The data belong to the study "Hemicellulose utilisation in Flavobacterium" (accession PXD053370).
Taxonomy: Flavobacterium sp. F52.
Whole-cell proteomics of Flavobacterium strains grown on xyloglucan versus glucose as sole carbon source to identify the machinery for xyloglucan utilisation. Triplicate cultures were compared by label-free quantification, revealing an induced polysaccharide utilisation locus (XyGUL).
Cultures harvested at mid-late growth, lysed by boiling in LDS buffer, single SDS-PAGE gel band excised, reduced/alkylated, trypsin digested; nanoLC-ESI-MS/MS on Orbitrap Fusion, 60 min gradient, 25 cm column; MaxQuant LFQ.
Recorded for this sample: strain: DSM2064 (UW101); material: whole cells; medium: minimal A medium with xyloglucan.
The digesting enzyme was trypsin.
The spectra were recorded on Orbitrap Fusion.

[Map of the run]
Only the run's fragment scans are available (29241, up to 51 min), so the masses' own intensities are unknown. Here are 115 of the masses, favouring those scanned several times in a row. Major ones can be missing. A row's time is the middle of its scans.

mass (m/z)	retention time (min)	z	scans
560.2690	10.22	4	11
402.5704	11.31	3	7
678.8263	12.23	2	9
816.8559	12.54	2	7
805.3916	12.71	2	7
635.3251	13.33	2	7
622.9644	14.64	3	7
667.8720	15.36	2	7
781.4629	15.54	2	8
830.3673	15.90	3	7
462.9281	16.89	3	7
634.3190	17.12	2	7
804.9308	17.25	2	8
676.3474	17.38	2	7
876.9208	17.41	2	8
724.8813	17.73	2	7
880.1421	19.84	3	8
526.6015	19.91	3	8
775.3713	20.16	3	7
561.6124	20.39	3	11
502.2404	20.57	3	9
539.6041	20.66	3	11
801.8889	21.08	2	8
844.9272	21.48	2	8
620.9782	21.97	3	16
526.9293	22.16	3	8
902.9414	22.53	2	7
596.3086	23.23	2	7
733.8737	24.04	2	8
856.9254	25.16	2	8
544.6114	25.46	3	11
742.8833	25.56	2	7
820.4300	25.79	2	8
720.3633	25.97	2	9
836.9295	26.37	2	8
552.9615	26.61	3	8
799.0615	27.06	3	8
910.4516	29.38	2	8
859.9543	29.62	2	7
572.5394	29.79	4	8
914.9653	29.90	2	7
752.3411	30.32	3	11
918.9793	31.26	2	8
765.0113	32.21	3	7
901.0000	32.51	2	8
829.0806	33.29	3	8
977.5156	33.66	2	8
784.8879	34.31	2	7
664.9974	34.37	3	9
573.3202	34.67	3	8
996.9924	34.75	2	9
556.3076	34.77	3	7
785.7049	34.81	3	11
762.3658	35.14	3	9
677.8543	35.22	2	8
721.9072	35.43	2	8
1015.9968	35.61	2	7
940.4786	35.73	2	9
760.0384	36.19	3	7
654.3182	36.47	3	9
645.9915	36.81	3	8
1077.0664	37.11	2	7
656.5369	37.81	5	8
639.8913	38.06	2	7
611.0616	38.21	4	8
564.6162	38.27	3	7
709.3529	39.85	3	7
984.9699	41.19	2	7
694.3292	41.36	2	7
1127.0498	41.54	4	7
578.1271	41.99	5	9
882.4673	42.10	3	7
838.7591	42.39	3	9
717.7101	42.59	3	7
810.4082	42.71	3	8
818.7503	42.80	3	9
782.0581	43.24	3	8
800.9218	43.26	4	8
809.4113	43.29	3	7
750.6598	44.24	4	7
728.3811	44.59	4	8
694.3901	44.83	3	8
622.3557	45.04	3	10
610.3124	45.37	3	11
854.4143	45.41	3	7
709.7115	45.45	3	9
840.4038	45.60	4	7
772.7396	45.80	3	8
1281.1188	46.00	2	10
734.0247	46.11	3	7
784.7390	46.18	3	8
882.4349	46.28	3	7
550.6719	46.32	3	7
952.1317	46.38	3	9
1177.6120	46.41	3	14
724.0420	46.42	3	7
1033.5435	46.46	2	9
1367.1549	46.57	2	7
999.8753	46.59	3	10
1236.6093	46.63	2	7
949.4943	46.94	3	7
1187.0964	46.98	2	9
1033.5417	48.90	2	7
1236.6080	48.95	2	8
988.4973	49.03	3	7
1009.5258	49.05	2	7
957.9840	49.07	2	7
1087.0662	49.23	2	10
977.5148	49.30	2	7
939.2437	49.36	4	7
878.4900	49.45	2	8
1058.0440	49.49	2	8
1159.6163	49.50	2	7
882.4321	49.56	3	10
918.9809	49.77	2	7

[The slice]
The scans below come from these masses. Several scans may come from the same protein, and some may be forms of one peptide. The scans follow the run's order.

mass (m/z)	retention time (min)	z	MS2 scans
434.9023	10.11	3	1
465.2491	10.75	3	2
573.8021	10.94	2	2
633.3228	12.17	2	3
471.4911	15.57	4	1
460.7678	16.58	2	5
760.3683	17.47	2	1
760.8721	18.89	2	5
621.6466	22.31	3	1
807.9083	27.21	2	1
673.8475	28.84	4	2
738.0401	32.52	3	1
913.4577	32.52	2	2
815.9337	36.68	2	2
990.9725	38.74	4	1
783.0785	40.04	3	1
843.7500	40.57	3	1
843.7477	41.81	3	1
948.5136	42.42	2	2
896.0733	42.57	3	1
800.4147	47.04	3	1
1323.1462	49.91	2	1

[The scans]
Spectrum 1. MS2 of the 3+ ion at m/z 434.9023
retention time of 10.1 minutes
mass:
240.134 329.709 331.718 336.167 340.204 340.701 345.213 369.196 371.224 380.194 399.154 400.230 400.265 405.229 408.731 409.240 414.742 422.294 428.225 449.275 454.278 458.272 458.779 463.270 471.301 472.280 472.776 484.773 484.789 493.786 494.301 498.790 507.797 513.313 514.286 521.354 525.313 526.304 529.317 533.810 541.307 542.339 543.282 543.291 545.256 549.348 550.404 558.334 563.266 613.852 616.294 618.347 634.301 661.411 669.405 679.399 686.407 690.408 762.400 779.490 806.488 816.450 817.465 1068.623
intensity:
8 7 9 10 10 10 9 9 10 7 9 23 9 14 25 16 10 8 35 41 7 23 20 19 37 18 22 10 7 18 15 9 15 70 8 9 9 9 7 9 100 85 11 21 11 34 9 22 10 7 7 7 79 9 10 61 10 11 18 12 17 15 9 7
Peaks accounted for: 400.23 -> a4, 428.23 -> b4, 513.31 -> a5, 541.31 -> b5, 543.28 -> b10^2, 545.26 -> y5-H2O, 563.27 -> y5, 616.29 -> y6-H2O, 634.30 -> y6, 669.41 -> b6, 762.40 -> y7
Suggested sequence: REAALKAESEAK, probability 90%

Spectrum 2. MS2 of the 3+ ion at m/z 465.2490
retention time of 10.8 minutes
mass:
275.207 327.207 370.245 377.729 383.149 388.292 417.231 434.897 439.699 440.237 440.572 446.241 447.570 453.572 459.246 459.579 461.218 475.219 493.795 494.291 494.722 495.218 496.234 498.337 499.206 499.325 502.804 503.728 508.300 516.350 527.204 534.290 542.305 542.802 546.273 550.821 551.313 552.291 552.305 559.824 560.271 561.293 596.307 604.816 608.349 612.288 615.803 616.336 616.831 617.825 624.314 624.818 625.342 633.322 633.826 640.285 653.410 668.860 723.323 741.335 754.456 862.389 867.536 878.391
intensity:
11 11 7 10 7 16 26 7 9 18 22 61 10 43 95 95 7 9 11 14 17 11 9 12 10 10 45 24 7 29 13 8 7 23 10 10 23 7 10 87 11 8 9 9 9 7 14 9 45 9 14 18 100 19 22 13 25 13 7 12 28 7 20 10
Peaks accounted for: 275.21 -> y2, 327.21 -> y5^2, 370.25 -> int. QLK, 377.73 -> y6^2, 383.15 -> int. MNH, 388.29 -> y3, 417.23 -> y10^3, 439.70 -> b8^2, 446.24 -> y11^3, 459.25 -> precursor-H2O^3, 459.58 -> precursor-NH3^3, 493.80 -> y8-H2O^2, 494.29 -> y8-NH3^2, 494.72 -> b9-H2O^2, 495.22 -> b9-NH3^2, 496.23 -> int. MNHL, 498.34 -> y4-H2O, 499.21 -> a5, 499.33 -> y4-NH3, 502.80 -> y8^2, 503.73 -> b9^2, 516.35 -> y4, 527.20 -> b5, 550.82 -> y9-H2O^2, 551.31 -> y9-NH3^2, 559.82 -> y9^2, 560.27 -> b10^2, 612.29 -> a6, 615.80 -> b11-NH3^2, 616.34 -> y10-H2O^2, 616.83 -> y10-NH3^2, 624.31 -> b11^2, 624.82 -> b11^2 13C, 625.34 -> y10^2, 640.29 -> b6, 653.41 -> y5, 668.86 -> y11^2, 723.32 -> b7-H2O, 741.34 -> b7, 754.46 -> y6, 867.54 -> y7, 878.39 -> b8
Suggested sequence: GSMNHLTHQLKK, probability 99%

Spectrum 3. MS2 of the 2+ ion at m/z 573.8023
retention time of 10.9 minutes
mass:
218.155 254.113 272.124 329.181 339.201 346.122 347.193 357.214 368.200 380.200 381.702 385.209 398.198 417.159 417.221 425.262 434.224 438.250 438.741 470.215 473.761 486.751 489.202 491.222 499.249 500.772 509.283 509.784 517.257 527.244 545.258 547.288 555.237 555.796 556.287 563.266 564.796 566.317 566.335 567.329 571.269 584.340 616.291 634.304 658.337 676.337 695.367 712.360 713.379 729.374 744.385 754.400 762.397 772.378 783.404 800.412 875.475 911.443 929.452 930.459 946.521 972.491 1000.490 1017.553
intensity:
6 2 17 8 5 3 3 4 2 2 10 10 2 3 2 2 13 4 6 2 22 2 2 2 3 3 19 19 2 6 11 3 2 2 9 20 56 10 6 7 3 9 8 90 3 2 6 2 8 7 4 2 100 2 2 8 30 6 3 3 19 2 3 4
Relative to scan 1, this peptide measures about 156.10 Da lighter. Recurring here: scan 1's y5, y6 and y7. Shifted by that mass: scan 1's b4 to 272.12 (b3 here), b5 to 385.21 (b4 here).
Peaks accounted for: 254.11 -> b3-H2O, 272.12 -> b3, 329.18 -> y3-H2O, 346.12 -> int. ESE, 347.19 -> y3, 357.21 -> a4, 381.70 -> y7^2, 385.21 -> b4, 417.16 -> int. AESE, 434.22 -> y4, 438.25 -> y8^2, 473.76 -> y9^2, 500.77 -> y10-NH3^2, 509.28 -> y10^2, 509.78 -> y10^2 13C, 545.26 -> y5-H2O, 563.27 -> y5, 564.80 -> precursor-H2O^2, 566.34 -> b6-H2O, 584.34 -> b6, 616.29 -> y6-H2O, 634.30 -> y6, 695.37 -> b7-H2O, 713.38 -> b7, 744.39 -> y7-H2O, 762.40 -> y7, 800.41 -> b8, 875.48 -> y8, 911.44 -> b9-H2O, 929.45 -> b9, 930.46 -> b9 13C, 946.52 -> y9, 1000.49 -> b10, 1017.55 -> y10
Suggested sequence: EAALKAESEAK, probability 99%

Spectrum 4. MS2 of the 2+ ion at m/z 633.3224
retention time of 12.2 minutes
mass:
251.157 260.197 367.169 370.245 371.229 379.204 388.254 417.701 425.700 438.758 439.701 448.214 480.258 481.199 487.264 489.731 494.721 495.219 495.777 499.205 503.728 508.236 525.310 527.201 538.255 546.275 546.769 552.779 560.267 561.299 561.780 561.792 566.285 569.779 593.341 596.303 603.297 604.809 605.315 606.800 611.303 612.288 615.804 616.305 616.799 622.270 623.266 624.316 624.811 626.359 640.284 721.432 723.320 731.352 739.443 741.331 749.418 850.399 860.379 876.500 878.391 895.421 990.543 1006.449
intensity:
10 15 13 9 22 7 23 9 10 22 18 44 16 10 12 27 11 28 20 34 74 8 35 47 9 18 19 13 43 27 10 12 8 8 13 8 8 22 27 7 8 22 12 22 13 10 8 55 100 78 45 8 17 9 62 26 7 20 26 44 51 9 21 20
Compared with scan 2, the neutral mass is about 128.09 Da lighter. Recurring here: scan 2's b5, b6, b7, b8, b8^2, b9^2 and b10^2. Shifted by that mass: scan 2's y3 to 260.20 (y2 here), y4 to 388.25 (y3 here), y5 to 525.31 (y4 here), y6 to 626.36 (y5 here), y7 to 739.44 (y6 here).
Peaks accounted for: 260.20 -> y2, 367.17 -> int. THQ, 370.25 -> y3-H2O, 371.23 -> y3-NH3, 388.25 -> y3, 438.76 -> y7^2, 439.70 -> b8^2, 480.26 -> int. LTHQ, 487.26 -> y8-NH3^2, 494.72 -> b9-H2O^2, 495.22 -> b9-NH3^2, 495.78 -> y8^2, 499.21 -> a5, 503.73 -> b9^2, 525.31 -> y4, 527.20 -> b5, 552.78 -> y9-NH3^2, 560.27 -> b10^2, 561.30 -> y9^2, 596.30 -> y10-NH3^2, 604.81 -> y10^2, 605.32 -> y10^2 13C, 612.29 -> a6, 622.27 -> b6-H2O, 624.32 -> precursor-H2O^2, 624.81 -> precursor-NH3^2, 626.36 -> y5, 640.28 -> b6, 721.43 -> y6-H2O, 723.32 -> b7-H2O, 739.44 -> y6, 741.33 -> b7, 850.40 -> a8, 860.38 -> b8-H2O, 876.50 -> y7, 878.39 -> b8, 990.54 -> y8, 1006.45 -> b9
Suggested sequence: GSMNHLTHQLK, probability 99%

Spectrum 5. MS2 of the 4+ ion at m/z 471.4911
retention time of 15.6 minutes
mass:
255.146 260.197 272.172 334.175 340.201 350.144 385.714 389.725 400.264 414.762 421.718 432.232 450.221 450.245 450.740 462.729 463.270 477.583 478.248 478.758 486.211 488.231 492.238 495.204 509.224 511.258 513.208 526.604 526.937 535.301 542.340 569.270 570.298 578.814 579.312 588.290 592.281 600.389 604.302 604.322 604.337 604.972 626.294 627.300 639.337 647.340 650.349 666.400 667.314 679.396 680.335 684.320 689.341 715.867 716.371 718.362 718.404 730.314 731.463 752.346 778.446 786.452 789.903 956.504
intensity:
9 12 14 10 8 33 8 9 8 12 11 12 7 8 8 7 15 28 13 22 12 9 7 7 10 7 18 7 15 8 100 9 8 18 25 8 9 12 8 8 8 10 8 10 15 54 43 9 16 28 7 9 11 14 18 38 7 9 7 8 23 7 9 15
Peaks accounted for: 255.15 -> y2-NH3, 272.17 -> y2, 340.20 -> y6^2, 400.26 -> y3, 450.25 -> y8^2, 477.58 -> y13^3, 478.76 -> y9^2, 509.22 -> int. FHHS, 526.60 -> y14^3, 535.30 -> y10^2, 542.34 -> y5, 570.30 -> y11-NH3^2, 578.81 -> y11^2, 579.31 -> y11^2 13C, 647.34 -> y12^2, 679.40 -> y6, 715.87 -> y13^2, 716.37 -> y13^2 13C, 956.50 -> y9
Suggested sequence: ASFFHHSIGGYHAAKPR, probability 99%

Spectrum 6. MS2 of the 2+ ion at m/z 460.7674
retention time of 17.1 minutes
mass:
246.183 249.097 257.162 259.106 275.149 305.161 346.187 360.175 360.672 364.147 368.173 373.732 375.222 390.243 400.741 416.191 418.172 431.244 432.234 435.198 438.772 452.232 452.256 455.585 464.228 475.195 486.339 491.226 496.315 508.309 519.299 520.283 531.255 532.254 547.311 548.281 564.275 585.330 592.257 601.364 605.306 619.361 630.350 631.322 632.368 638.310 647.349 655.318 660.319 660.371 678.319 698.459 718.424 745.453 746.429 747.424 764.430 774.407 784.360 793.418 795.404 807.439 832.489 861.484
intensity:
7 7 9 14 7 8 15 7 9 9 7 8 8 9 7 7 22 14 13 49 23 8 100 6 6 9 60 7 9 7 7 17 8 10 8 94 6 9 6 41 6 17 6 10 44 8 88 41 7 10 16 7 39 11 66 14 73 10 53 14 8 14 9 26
Peaks accounted for: 257.16 -> y2-NH3, 418.17 -> b3-NH3, 435.20 -> b3, 452.26 -> precursor-NH3^2, 486.34 -> y4, 531.26 -> b4-NH3, 548.28 -> b4, 601.36 -> y5, 647.35 -> b5, 764.43 -> y6
Suggested sequence: RYDIVVR, probability 99%

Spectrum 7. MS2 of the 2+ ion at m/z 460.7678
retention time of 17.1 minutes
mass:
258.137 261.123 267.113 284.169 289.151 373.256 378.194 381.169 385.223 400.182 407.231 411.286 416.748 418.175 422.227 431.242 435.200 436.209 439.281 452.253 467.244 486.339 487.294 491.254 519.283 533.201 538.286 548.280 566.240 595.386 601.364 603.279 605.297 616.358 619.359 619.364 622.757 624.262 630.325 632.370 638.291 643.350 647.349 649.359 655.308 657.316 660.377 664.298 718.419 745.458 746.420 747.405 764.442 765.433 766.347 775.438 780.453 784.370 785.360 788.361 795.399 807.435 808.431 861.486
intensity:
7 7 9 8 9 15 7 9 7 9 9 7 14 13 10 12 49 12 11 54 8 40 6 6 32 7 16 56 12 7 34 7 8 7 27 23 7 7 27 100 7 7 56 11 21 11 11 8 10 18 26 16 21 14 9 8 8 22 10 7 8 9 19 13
The same precursor as scan 6 and at about the same time. The peaks in common include that scan's b3, b4, b5, y4, y5 and y6.
Peaks accounted for: 373.26 -> y3, 418.18 -> b3-NH3, 435.20 -> b3, 452.25 -> precursor-NH3^2, 486.34 -> y4, 548.28 -> b4, 601.36 -> y5, 619.36 -> a5, 630.33 -> b5-NH3, 647.35 -> b5, 746.42 -> b6, 747.41 -> y6-NH3, 764.44 -> y6
Suggested sequence: RYDIVVR, probability 99%

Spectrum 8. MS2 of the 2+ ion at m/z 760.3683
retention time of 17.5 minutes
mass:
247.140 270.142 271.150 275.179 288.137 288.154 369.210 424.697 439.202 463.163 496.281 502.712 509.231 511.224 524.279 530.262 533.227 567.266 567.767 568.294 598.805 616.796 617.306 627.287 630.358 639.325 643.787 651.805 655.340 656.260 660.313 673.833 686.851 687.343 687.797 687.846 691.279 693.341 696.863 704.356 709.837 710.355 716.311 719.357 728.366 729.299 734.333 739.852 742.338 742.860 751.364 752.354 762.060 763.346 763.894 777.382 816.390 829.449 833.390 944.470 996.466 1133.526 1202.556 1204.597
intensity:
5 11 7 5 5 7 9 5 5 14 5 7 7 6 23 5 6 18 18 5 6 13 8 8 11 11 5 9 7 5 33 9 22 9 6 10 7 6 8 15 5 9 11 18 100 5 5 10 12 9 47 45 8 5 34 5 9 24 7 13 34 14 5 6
Peaks accounted for: 270.14 -> b3-H2O, 288.15 -> b3, 369.21 -> b4-H2O, 524.28 -> b5, 567.27 -> y10^2, 567.77 -> y10^2 13C, 616.80 -> y11^2, 651.81 -> y12-NH3^2, 660.31 -> y12^2, 687.34 -> b6, 704.36 -> y7, 709.84 -> y13^2, 751.36 -> precursor-H2O^2, 816.39 -> b7, 833.39 -> y8, 996.47 -> y9, 1133.53 -> y10, 1202.56 -> b11
Suggested sequence: TVSVHYEGSLENGK, probability 99%

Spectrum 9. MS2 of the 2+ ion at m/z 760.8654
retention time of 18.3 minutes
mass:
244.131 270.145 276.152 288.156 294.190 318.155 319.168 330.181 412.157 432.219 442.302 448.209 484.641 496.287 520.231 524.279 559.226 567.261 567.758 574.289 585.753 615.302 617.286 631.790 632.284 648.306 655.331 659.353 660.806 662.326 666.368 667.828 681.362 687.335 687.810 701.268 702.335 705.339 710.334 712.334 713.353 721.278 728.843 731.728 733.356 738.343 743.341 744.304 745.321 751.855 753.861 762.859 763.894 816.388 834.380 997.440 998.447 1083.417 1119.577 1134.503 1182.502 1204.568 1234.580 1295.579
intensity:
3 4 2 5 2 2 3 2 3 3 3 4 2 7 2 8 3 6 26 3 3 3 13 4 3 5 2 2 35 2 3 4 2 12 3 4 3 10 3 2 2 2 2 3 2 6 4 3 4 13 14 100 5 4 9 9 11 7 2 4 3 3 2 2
Relative to scan 8, this peptide measures about 0.99 Da heavier. Recurring here: that scan's b3, b5, b6 and b7. Moved by the same mass, divided by the ion's charge: that scan's y7 to 705.34, y8 to 834.38, y9 to 997.44, y10 to 1134.50, y10^2 to 567.76.
Peaks accounted for: 270.15 -> b3-H2O, 288.16 -> b3, 448.21 -> y4, 496.29 -> a5, 524.28 -> b5, 567.76 -> y10^2, 617.29 -> y11^2, 659.35 -> a6, 660.81 -> y12^2, 687.34 -> b6, 687.81 -> b13^2, 705.34 -> y7, 710.33 -> y13^2, 751.86 -> precursor-H2O^2, 816.39 -> b7, 834.38 -> y8, 997.44 -> y9, 998.45 -> y9 13C, 1134.50 -> y10
Suggested sequence: TVSVHYEGSLEN(deam)GK, probability 85%

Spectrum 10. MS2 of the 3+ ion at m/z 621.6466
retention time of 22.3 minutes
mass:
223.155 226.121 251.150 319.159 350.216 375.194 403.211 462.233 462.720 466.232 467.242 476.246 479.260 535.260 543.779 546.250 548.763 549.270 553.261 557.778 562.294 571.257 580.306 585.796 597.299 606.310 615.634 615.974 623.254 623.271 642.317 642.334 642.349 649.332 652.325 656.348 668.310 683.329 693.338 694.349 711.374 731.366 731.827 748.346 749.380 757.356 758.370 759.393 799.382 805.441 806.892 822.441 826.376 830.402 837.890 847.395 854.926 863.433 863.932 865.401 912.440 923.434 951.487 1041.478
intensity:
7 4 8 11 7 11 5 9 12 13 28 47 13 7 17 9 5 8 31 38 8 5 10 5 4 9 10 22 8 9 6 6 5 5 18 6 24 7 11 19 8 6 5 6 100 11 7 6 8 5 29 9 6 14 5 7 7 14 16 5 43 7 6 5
Peaks accounted for: 223.16 -> a2, 251.15 -> b2, 319.16 -> y3, 350.22 -> b3, 375.19 -> y7^2, 403.21 -> b7-NH3^2, 466.23 -> y4, 467.24 -> b8-H2O^2, 476.25 -> b8^2, 479.26 -> b4, 546.25 -> int. PVSFN(deam), 549.27 -> b9-NH3^2, 553.26 -> y5, 557.78 -> b9^2, 562.29 -> b5-H2O, 580.31 -> b5, 597.30 -> b10-H2O^2, 606.31 -> b10^2, 615.63 -> precursor-H2O^3, 615.97 -> precursor-NH3^3, 642.32 -> y11^2, 652.33 -> y6, 694.35 -> b6, 731.37 -> y7-H2O, 748.35 -> y13-H2O^2, 749.38 -> y7, 757.36 -> y13^2, 806.89 -> y14^2, 822.44 -> b7, 830.40 -> b14^2, 854.93 -> y15-NH3^2, 863.43 -> y15^2, 863.93 -> y15^2 13C, 912.44 -> y8, 951.49 -> b8, 1041.48 -> y9
Suggested sequence: HLVETNKEYPVSFN(deam)GK, probability 98%

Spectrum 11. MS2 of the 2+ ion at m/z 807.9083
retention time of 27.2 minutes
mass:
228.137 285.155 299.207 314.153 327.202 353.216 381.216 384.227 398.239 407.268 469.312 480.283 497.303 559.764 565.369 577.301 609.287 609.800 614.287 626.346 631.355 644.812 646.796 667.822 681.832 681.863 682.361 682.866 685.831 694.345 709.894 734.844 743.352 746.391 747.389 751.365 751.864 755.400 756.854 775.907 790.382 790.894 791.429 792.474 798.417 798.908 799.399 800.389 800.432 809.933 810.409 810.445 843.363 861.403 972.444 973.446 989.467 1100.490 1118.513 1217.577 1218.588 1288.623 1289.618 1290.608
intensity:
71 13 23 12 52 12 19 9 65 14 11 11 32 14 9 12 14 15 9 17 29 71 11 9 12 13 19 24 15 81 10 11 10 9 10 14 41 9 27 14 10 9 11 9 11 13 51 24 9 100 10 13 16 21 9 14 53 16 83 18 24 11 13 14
Peaks accounted for: 228.14 -> b2, 285.16 -> int. NVA, 299.21 -> a3, 327.20 -> b3, 381.22 -> b4-NH3, 398.24 -> b4, 407.27 -> y3, 469.31 -> a5, 480.28 -> b5-NH3, 497.30 -> b5, 559.76 -> y9^2, 609.29 -> y10^2, 626.35 -> b6, 631.36 -> y5, 644.81 -> y11^2, 685.83 -> y12-NH3^2, 694.35 -> y12^2, 734.84 -> b13^2, 746.39 -> y6, 751.37 -> y13^2, 798.91 -> precursor-H2O^2, 799.40 -> precursor-NH3^2, 861.40 -> y7, 972.44 -> y8-NH3, 989.47 -> y8, 1100.49 -> y9-H2O, 1118.51 -> y9, 1217.58 -> y10, 1218.59 -> y10 13C, 1288.62 -> y11, 1289.62 -> y11 13C
Suggested sequence: LNVAVEQDDHSFLK, probability 99%

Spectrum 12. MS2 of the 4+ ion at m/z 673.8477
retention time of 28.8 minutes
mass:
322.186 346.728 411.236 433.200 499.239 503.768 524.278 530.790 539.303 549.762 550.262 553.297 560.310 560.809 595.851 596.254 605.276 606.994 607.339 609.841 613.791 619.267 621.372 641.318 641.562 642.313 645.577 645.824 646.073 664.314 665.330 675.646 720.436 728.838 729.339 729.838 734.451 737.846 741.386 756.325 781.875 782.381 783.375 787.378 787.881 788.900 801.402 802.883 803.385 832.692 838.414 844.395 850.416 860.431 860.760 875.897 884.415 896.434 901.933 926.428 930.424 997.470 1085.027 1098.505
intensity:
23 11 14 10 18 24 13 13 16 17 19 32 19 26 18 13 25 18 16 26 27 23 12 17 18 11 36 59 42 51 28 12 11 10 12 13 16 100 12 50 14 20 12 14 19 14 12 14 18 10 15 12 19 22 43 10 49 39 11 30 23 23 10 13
Peaks accounted for: 322.19 -> int. IHA, 411.24 -> int. PANK, 433.20 -> y4, 499.24 -> y10^2, 549.76 -> y11^2, 550.26 -> y11^2 13C, 560.31 -> b11^2, 560.81 -> b11^2 13C, 605.28 -> y12-NH3^2, 609.84 -> b12^2, 613.79 -> y12^2, 619.27 -> y6, 621.37 -> b6, 645.58 -> y25^4, 645.82 -> y25^4 13C, 646.07 -> y25^4 13C2, 664.31 -> y13^2, 728.84 -> y14-H2O^2, 729.34 -> y14-NH3^2, 729.84 -> y14-NH3^2 13C, 734.45 -> b7, 737.85 -> y14^2, 756.33 -> y7, 787.38 -> y15^2, 787.88 -> y15^2 13C, 844.40 -> y16^2, 860.43 -> y25^3, 860.76 -> y25^3 13C, 926.43 -> y9, 930.42 -> y18^2, 997.47 -> y10, 1085.03 -> y21^2, 1098.51 -> y11
Suggested sequence: IPANKPIVGDNVFTQTAGIHADGDNK, probability 99%

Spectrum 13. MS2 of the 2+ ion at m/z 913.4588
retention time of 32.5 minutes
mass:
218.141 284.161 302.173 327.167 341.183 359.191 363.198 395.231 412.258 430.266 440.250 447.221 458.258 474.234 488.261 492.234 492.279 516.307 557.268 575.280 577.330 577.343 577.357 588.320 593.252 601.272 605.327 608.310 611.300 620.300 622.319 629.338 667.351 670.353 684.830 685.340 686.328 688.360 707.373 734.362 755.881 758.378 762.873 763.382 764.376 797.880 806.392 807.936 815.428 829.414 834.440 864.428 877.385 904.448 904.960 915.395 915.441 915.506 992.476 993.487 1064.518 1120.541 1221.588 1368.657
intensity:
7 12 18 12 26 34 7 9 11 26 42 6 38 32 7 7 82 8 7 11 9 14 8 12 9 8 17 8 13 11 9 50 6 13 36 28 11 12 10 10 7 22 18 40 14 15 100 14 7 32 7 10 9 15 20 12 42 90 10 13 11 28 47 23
Peaks accounted for: 284.16 -> b3-H2O, 302.17 -> b3, 341.18 -> b4-H2O, 359.19 -> b4, 395.23 -> y3, 430.27 -> a5, 440.25 -> b5-H2O, 458.26 -> b5, 492.28 -> y4, 577.33 -> a6, 605.33 -> b6, 611.30 -> y11^2, 629.34 -> y5, 684.83 -> y12^2, 688.36 -> b7-H2O, 734.36 -> y13^2, 758.38 -> y6, 762.87 -> y14^2, 797.88 -> y15-NH3^2, 806.39 -> y15^2, 829.41 -> y7, 834.44 -> b9, 904.45 -> precursor-H2O^2, 992.48 -> y8, 993.49 -> y8 13C, 1120.54 -> y10, 1221.59 -> y11, 1368.66 -> y12
Suggested sequence: TISGVFTGAYAEHPFTK, probability 99%

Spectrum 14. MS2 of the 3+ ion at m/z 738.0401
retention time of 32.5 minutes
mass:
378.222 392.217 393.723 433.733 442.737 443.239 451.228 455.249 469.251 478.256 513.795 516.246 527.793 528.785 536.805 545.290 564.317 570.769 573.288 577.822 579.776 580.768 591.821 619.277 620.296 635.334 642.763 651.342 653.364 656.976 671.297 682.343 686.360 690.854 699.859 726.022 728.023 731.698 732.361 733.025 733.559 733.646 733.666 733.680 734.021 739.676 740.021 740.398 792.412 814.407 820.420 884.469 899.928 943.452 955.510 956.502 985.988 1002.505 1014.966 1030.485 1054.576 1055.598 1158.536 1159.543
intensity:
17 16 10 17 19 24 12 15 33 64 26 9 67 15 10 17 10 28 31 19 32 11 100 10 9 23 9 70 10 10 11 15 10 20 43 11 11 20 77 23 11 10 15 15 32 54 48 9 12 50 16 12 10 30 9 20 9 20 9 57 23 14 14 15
Peaks accounted for: 392.22 -> b7^2, 433.73 -> b8-H2O^2, 442.74 -> b8^2, 451.23 -> y3, 469.25 -> b9-H2O^2, 478.26 -> b9^2, 527.79 -> b10^2, 545.29 -> a5, 564.32 -> y4, 570.77 -> y9-H2O^2, 573.29 -> b5, 579.78 -> y9^2, 591.82 -> b11^2, 620.30 -> y10-H2O^2, 635.33 -> b12^2, 651.34 -> y5, 690.85 -> b13-H2O^2, 699.86 -> b13^2, 732.36 -> precursor-NH3^3, 814.41 -> y6, 820.42 -> y14^2, 884.47 -> b8, 943.45 -> y7, 955.51 -> b9, 1002.51 -> y17^2, 1030.49 -> y8, 1054.58 -> b10, 1158.54 -> y9, 1159.54 -> y9 13C
Suggested sequence: AHNIHPLTAVQSEYSLFER, probability 99%

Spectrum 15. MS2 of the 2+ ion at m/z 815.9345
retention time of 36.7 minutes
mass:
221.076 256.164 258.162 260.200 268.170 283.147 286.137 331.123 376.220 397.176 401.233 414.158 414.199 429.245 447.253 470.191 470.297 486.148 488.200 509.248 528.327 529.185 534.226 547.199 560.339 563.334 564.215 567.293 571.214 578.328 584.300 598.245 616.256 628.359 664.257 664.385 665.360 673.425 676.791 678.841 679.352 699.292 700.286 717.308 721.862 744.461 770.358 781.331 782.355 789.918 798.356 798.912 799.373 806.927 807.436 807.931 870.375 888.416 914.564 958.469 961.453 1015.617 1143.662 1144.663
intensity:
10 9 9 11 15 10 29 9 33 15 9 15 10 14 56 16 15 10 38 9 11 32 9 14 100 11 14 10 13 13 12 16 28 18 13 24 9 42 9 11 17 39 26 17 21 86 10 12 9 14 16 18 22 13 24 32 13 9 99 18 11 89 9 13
Peaks accounted for: 256.16 -> int. AAI, 286.14 -> b3, 331.12 -> int. SDQ, 376.22 -> y3, 429.25 -> y4-H2O, 447.25 -> y4, 470.19 -> b5-H2O, 488.20 -> b5, 560.34 -> y5, 563.33 -> y11-H2O^2, 598.25 -> b6-H2O, 616.26 -> b6, 673.43 -> y6, 699.29 -> b7-H2O, 700.29 -> b7-NH3, 717.31 -> b7, 744.46 -> y7, 798.36 -> b8-H2O, 806.93 -> precursor-H2O^2, 807.44 -> precursor-NH3^2, 807.93 -> precursor-NH3^2 13C, 870.38 -> b9-NH3, 914.56 -> y9, 1015.62 -> y10, 1143.66 -> y11, 1144.66 -> y11 13C
Suggested sequence: GLDSDQTVAAIIATQK, probability 99%

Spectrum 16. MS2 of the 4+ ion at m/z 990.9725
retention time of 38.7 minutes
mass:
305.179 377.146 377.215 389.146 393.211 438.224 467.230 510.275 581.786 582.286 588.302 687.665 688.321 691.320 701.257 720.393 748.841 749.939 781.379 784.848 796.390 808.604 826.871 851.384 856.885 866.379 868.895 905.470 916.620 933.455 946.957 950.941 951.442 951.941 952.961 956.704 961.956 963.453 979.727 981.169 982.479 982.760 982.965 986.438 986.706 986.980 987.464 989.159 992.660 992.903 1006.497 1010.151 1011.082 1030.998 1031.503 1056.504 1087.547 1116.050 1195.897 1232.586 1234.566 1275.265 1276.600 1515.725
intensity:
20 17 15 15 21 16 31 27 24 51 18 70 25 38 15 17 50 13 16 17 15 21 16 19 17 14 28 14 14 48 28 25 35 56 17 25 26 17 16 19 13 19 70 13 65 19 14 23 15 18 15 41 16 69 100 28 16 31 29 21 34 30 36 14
Peaks accounted for: 377.22 -> y3, 467.23 -> b8^2, 687.67 -> y18^3, 691.32 -> b12^2, 748.84 -> b13^2, 856.89 -> b15-H2O^2, 905.47 -> a8, 933.46 -> b8, 946.96 -> y16^2, 950.94 -> b17^2, 951.44 -> b17^2 13C, 951.94 -> b17^2 13C2, 956.70 -> y34^4, 982.48 -> y17^2, 986.71 -> precursor-NH3^4, 1010.15 -> y27^3, 1031.00 -> y18^2, 1031.50 -> y18^2 13C, 1087.55 -> y19^2, 1116.05 -> y20^2, 1232.59 -> y33^3, 1275.27 -> y34^3
Suggested sequence: HQGFNVLHPMGYDSFGLPAEQYAIQTGQRPEDTTR, probability 90%

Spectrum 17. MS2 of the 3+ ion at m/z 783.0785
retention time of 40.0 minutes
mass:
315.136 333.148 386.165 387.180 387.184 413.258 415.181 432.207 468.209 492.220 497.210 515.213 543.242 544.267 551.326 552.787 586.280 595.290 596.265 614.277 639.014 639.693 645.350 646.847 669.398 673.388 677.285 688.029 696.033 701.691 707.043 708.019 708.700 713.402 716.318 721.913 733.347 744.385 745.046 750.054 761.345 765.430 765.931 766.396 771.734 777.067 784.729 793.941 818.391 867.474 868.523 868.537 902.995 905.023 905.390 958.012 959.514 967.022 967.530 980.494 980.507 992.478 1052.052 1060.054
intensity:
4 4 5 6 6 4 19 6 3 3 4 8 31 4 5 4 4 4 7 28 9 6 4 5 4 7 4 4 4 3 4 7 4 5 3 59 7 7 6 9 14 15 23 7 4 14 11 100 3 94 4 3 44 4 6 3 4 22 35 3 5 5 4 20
Peaks accounted for: 386.17 -> int. GEQA, 387.18 -> a4, 413.26 -> y7^2, 415.18 -> b4, 543.24 -> b5, 551.33 -> y9^2, 586.28 -> a6, 596.27 -> b6-H2O, 614.28 -> b6, 669.40 -> y6, 673.39 -> y11^2, 688.03 -> y18^3, 707.04 -> y19^3, 713.40 -> y12-NH3^2, 721.91 -> y12^2, 733.35 -> a7, 750.05 -> y20^3, 761.35 -> b7, 765.43 -> y13^2, 765.93 -> y13^2 13C, 777.07 -> precursor-H2O^3, 793.94 -> y14^2, 867.47 -> y15^2, 903.00 -> y16^2, 905.39 -> b9, 958.01 -> y17-H2O^2, 967.02 -> y17^2, 967.53 -> y17^2 13C, 1060.05 -> y19^2
Suggested sequence: VEGEQAFGSPPFYLRPGINLR, probability 99%

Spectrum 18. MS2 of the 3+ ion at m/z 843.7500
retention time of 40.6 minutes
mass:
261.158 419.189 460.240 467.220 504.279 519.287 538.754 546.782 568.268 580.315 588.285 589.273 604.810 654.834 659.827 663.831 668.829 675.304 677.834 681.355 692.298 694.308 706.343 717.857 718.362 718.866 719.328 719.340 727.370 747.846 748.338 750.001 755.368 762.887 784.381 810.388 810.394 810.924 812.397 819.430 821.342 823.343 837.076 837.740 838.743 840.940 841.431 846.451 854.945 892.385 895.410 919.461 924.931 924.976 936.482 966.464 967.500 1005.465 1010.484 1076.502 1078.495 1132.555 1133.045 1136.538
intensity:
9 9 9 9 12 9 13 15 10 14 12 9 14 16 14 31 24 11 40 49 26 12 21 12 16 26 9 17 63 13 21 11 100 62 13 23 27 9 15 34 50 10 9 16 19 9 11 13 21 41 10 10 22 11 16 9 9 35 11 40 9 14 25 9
Peaks accounted for: 261.16 -> y2, 419.19 -> int. VGN(deam)F, 467.22 -> b4, 538.75 -> y10^2, 546.78 -> b11^2, 580.32 -> b5, 588.29 -> y11^2, 668.83 -> b13-H2O^2, 677.83 -> b13^2, 681.36 -> b6, 692.30 -> y6, 718.36 -> b14-H2O^2, 718.87 -> b14-NH3^2, 719.34 -> y13^2, 727.37 -> b14^2, 747.85 -> y14^2, 762.89 -> b15^2, 810.92 -> b16-NH3^2, 819.43 -> b16^2, 821.34 -> y7, 837.74 -> precursor-H2O^3, 846.45 -> b17-NH3^2, 854.95 -> b17^2, 892.39 -> y8, 919.46 -> b18^2, 924.93 -> y18^2, 936.48 -> b9, 966.46 -> y19-H2O^2, 1005.47 -> y9, 1076.50 -> y10
Suggested sequence: LTHDLTPGTVGN(deam)FVALAEGNMENK, probability 95%

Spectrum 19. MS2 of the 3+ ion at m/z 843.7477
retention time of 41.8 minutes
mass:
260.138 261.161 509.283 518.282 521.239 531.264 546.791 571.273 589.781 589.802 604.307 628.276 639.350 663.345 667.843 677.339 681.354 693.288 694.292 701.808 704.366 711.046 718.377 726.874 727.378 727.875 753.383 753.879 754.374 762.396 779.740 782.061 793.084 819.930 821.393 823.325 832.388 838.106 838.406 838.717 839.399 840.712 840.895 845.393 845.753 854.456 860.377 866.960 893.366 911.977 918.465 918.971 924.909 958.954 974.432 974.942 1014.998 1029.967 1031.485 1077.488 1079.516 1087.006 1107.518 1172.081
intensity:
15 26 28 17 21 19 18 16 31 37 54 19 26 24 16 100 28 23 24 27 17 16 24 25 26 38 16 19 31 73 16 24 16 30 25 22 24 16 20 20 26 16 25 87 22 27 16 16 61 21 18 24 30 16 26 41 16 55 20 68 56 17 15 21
Same precursor as scan 18. A modification may sit on another residue here, which would move the fragments between the two sites. Recurring here: that scan's b6, b11^2 and y2.
Peaks accounted for: 261.16 -> y2, 518.28 -> b10^2, 521.24 -> y4, 546.79 -> b11^2, 663.35 -> b6-H2O, 677.34 -> b13^2, 681.35 -> b6, 693.29 -> y6, 718.38 -> b14-NH3^2, 726.87 -> b14^2, 727.38 -> b14^2 13C, 727.88 -> b14^2 13C2, 753.38 -> b15-H2O^2, 753.88 -> b15-NH3^2, 754.37 -> b15-NH3^2 13C, 762.40 -> b15^2, 839.40 -> y16-NH3^2, 854.46 -> b17^2, 893.37 -> y8, 918.47 -> b9-H2O, 918.97 -> b18^2, 1077.49 -> y10
Suggested sequence: LTHDLTPGTVGNFVALAEGN(deam)MENK, probability 50%

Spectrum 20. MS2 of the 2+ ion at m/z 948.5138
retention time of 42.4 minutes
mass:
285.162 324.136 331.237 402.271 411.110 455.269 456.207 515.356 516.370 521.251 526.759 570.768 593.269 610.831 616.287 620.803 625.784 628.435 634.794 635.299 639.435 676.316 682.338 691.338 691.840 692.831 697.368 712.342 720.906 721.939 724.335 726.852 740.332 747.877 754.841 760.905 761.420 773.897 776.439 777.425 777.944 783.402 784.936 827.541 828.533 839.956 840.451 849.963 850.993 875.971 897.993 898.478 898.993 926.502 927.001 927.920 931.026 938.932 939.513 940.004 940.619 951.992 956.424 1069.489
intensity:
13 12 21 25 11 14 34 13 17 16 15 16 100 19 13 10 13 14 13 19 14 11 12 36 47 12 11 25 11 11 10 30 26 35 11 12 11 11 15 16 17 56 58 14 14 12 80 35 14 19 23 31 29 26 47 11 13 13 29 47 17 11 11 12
Peaks accounted for: 331.24 -> y3, 402.27 -> y4, 456.21 -> b4, 515.36 -> y5, 570.77 -> b10^2, 593.27 -> b5, 625.78 -> b11-H2O^2, 628.44 -> y6, 634.79 -> b11^2, 635.30 -> b11^2 13C, 682.34 -> b12-H2O^2, 691.34 -> b12^2, 691.84 -> b12^2 13C, 712.34 -> a6, 720.91 -> y13^2, 740.33 -> b6, 747.88 -> b13^2, 776.44 -> y14-NH3^2, 783.40 -> b14^2, 784.94 -> y14^2, 827.54 -> y8, 839.96 -> b15^2, 840.45 -> y15-H2O^2, 897.99 -> y16^2, 939.51 -> precursor-H2O^2, 940.00 -> precursor-NH3^2, 940.62 -> y9, 956.42 -> b8, 1069.49 -> b9
Suggested sequence: TPEQHFSEIAQIIALAK, probability 99%

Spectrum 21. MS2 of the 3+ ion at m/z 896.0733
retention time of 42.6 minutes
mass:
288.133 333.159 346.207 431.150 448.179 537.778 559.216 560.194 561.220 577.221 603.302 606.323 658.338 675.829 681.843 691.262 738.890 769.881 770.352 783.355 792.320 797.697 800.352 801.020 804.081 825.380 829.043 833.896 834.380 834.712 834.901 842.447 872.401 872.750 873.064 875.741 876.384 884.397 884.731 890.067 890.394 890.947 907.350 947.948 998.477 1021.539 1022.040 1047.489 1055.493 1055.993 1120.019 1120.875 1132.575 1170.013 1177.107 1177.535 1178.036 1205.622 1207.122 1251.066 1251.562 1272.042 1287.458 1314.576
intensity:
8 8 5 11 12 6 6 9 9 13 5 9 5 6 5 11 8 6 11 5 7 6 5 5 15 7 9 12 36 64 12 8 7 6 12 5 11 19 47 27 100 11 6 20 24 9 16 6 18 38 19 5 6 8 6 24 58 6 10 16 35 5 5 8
Peaks accounted for: 333.16 -> b3, 346.21 -> y4, 431.15 -> b4-NH3, 448.18 -> b4, 559.22 -> b5-H2O, 560.19 -> b5-NH3, 577.22 -> b5, 691.26 -> b6, 792.32 -> b7, 825.38 -> y14-NH3^2, 833.90 -> y14^2, 834.38 -> y21^3, 834.71 -> y21^3 13C, 890.07 -> precursor-H2O^3, 890.39 -> precursor-NH3^3, 907.35 -> b8, 947.95 -> y16^2, 998.48 -> y17^2, 1055.49 -> y18^2, 1055.99 -> y18^2 13C, 1120.02 -> y19^2, 1177.54 -> y20^2, 1178.04 -> y20^2 13C, 1251.07 -> y21^2, 1251.56 -> y21^2 13C
Suggested sequence: ANFDENTDLETSFEHLYWQAAGK, probability 90%

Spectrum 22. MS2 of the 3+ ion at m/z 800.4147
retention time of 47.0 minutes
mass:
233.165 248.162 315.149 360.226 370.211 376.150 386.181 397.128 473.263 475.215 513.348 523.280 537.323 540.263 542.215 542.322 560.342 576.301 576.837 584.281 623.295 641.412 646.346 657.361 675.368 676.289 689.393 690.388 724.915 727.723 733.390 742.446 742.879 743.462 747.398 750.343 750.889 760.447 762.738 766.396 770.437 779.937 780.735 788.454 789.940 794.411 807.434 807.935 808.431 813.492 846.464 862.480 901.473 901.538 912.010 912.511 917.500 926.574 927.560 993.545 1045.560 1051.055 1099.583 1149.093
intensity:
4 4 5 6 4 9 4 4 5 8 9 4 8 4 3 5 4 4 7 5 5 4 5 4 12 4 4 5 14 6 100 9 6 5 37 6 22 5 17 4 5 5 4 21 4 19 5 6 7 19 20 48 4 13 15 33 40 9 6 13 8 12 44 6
Peaks accounted for: 376.15 -> int. PDY, 397.13 -> b4-NH3, 475.22 -> int. PDYV, 513.35 -> y4, 537.32 -> y9^2, 641.41 -> y5, 676.29 -> b6, 724.92 -> y12^2, 733.39 -> y18^3, 742.45 -> y6, 750.34 -> int. PDYVFQ, 779.94 -> y13-H2O^2, 794.41 -> precursor-H2O^3, 813.49 -> y7, 862.48 -> y14^2, 912.01 -> y15^2, 912.51 -> y15^2 13C, 926.57 -> y8, 993.55 -> y16^2, 1051.06 -> y17^2, 1099.58 -> y18^2
Suggested sequence: NSPDYVFQFLDFLATQPIKR, probability 99%

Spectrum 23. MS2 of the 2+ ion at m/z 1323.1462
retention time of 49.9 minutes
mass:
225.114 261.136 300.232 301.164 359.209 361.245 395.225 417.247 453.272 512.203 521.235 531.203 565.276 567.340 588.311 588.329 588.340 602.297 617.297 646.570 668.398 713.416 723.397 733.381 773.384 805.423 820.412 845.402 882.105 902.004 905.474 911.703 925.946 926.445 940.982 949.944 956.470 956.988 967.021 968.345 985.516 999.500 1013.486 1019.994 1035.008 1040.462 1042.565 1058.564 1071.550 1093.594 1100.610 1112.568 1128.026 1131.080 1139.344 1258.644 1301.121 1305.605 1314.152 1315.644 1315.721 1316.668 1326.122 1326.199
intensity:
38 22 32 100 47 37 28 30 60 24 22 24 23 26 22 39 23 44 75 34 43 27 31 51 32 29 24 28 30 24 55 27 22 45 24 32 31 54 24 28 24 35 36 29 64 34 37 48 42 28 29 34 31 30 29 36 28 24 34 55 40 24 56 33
Peaks accounted for: 565.28 -> y5-H2O, 602.30 -> b5-H2O, 733.38 -> b6, 820.41 -> b7, 1013.49 -> y18^2, 1314.15 -> precursor-H2O^2
Suggested sequence: KENFTISFINTIYTMTSASSSFR, probability 60%

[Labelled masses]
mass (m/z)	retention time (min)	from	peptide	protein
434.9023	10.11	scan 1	REAALKAESEAK	Peptidyl-prolyl cis-trans isomerase (A0AAC9CYX5)
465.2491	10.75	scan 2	GSMNHLTHQLKK	(R)-citramalate synthase (A0A444W2W8)
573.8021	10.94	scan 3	EAALKAESEAK	Peptidyl-prolyl cis-trans isomerase (A0AAC9CYX5)
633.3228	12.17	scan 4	GSMNHLTHQLK	(R)-citramalate synthase (A0A444W2W8)
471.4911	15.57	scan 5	ASFFHHSIGGYHAAKPR	-
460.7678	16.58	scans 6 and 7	RYDIVVR	-
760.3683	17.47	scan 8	TVSVHYEGSLENGK	Peptidyl-prolyl cis-trans isomerase (A0AAC9CYX5)
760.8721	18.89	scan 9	TVSVHYEGSLEN(deam)GK	Peptidyl-prolyl cis-trans isomerase (A0AAC9CYX5)
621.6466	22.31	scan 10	HLVETNKEYPVSFN(deam)GK	leuS
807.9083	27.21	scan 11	LNVAVEQDDHSFLK	tRNA uridine(34) hydroxylase (A0AAC9D181)
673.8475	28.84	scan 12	IPANKPIVGDNVFTQTAGIHADGDNK	(R)-citramalate synthase (A0A444W2W8)
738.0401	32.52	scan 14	AHNIHPLTAVQSEYSLFER	-
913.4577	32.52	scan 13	TISGVFTGAYAEHPFTK	leuS
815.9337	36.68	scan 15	GLDSDQTVAAIIATQK	(R)-citramalate synthase (A0A444W2W8)
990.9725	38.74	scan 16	HQGFNVLHPMGYDSFGLPAEQYAIQTGQRPEDTTR	leuS
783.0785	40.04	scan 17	VEGEQAFGSPPFYLRPGINLR	-
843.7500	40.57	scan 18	LTHDLTPGTVGN(deam)FVALAEGNMENK	Peptidyl-prolyl cis-trans isomerase (A0AAC9CYX5)
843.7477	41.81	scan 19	LTHDLTPGTVGNFVALAEGN(deam)MENK (uncertain)	Peptidyl-prolyl cis-trans isomerase (A0AAC9CYX5), if the peptide is right
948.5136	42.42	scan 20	TPEQHFSEIAQIIALAK	a variant or close relative of (R)-citramalate synthase (A0A444W2W8)
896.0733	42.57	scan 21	ANFDENTDLETSFEHLYWQAAGK	Tryptophan 2 3-dioxygenase (Vermilion)-like protein (A0A444W0I1)
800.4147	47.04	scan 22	NSPDYVFQFLDFLATQPIKR	(R)-citramalate synthase (A0A444W2W8)
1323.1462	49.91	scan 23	KENFTISFINTIYTMTSASSSFR (uncertain)	-

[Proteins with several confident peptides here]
- Scans 1, 3, 8, 9 and 18: 4 peptides of Peptidyl-prolyl cis-trans isomerase (ppiB_3, A0AAC9CYX5, Flavobacterium anhuiense). These scans cover residues 20-43, 180-191 and 224-237 of its 310 residues. Scan 19 may belong here too.
- Scans 2, 4, 12, 15, 20 and 22: 6 peptides of (R)-citramalate synthase (NU08_0889, A0A444W2W8, Flavobacterium anhuiense) or of its close relatives.
- Scans 10, 13 and 16: 3 peptides of Leucine--tRNA ligase (leuS, A0ABY0M2Y6, Flavobacterium anhuiense). These scans cover residues 67-101, 368-384 and 889-904 of its 954 residues.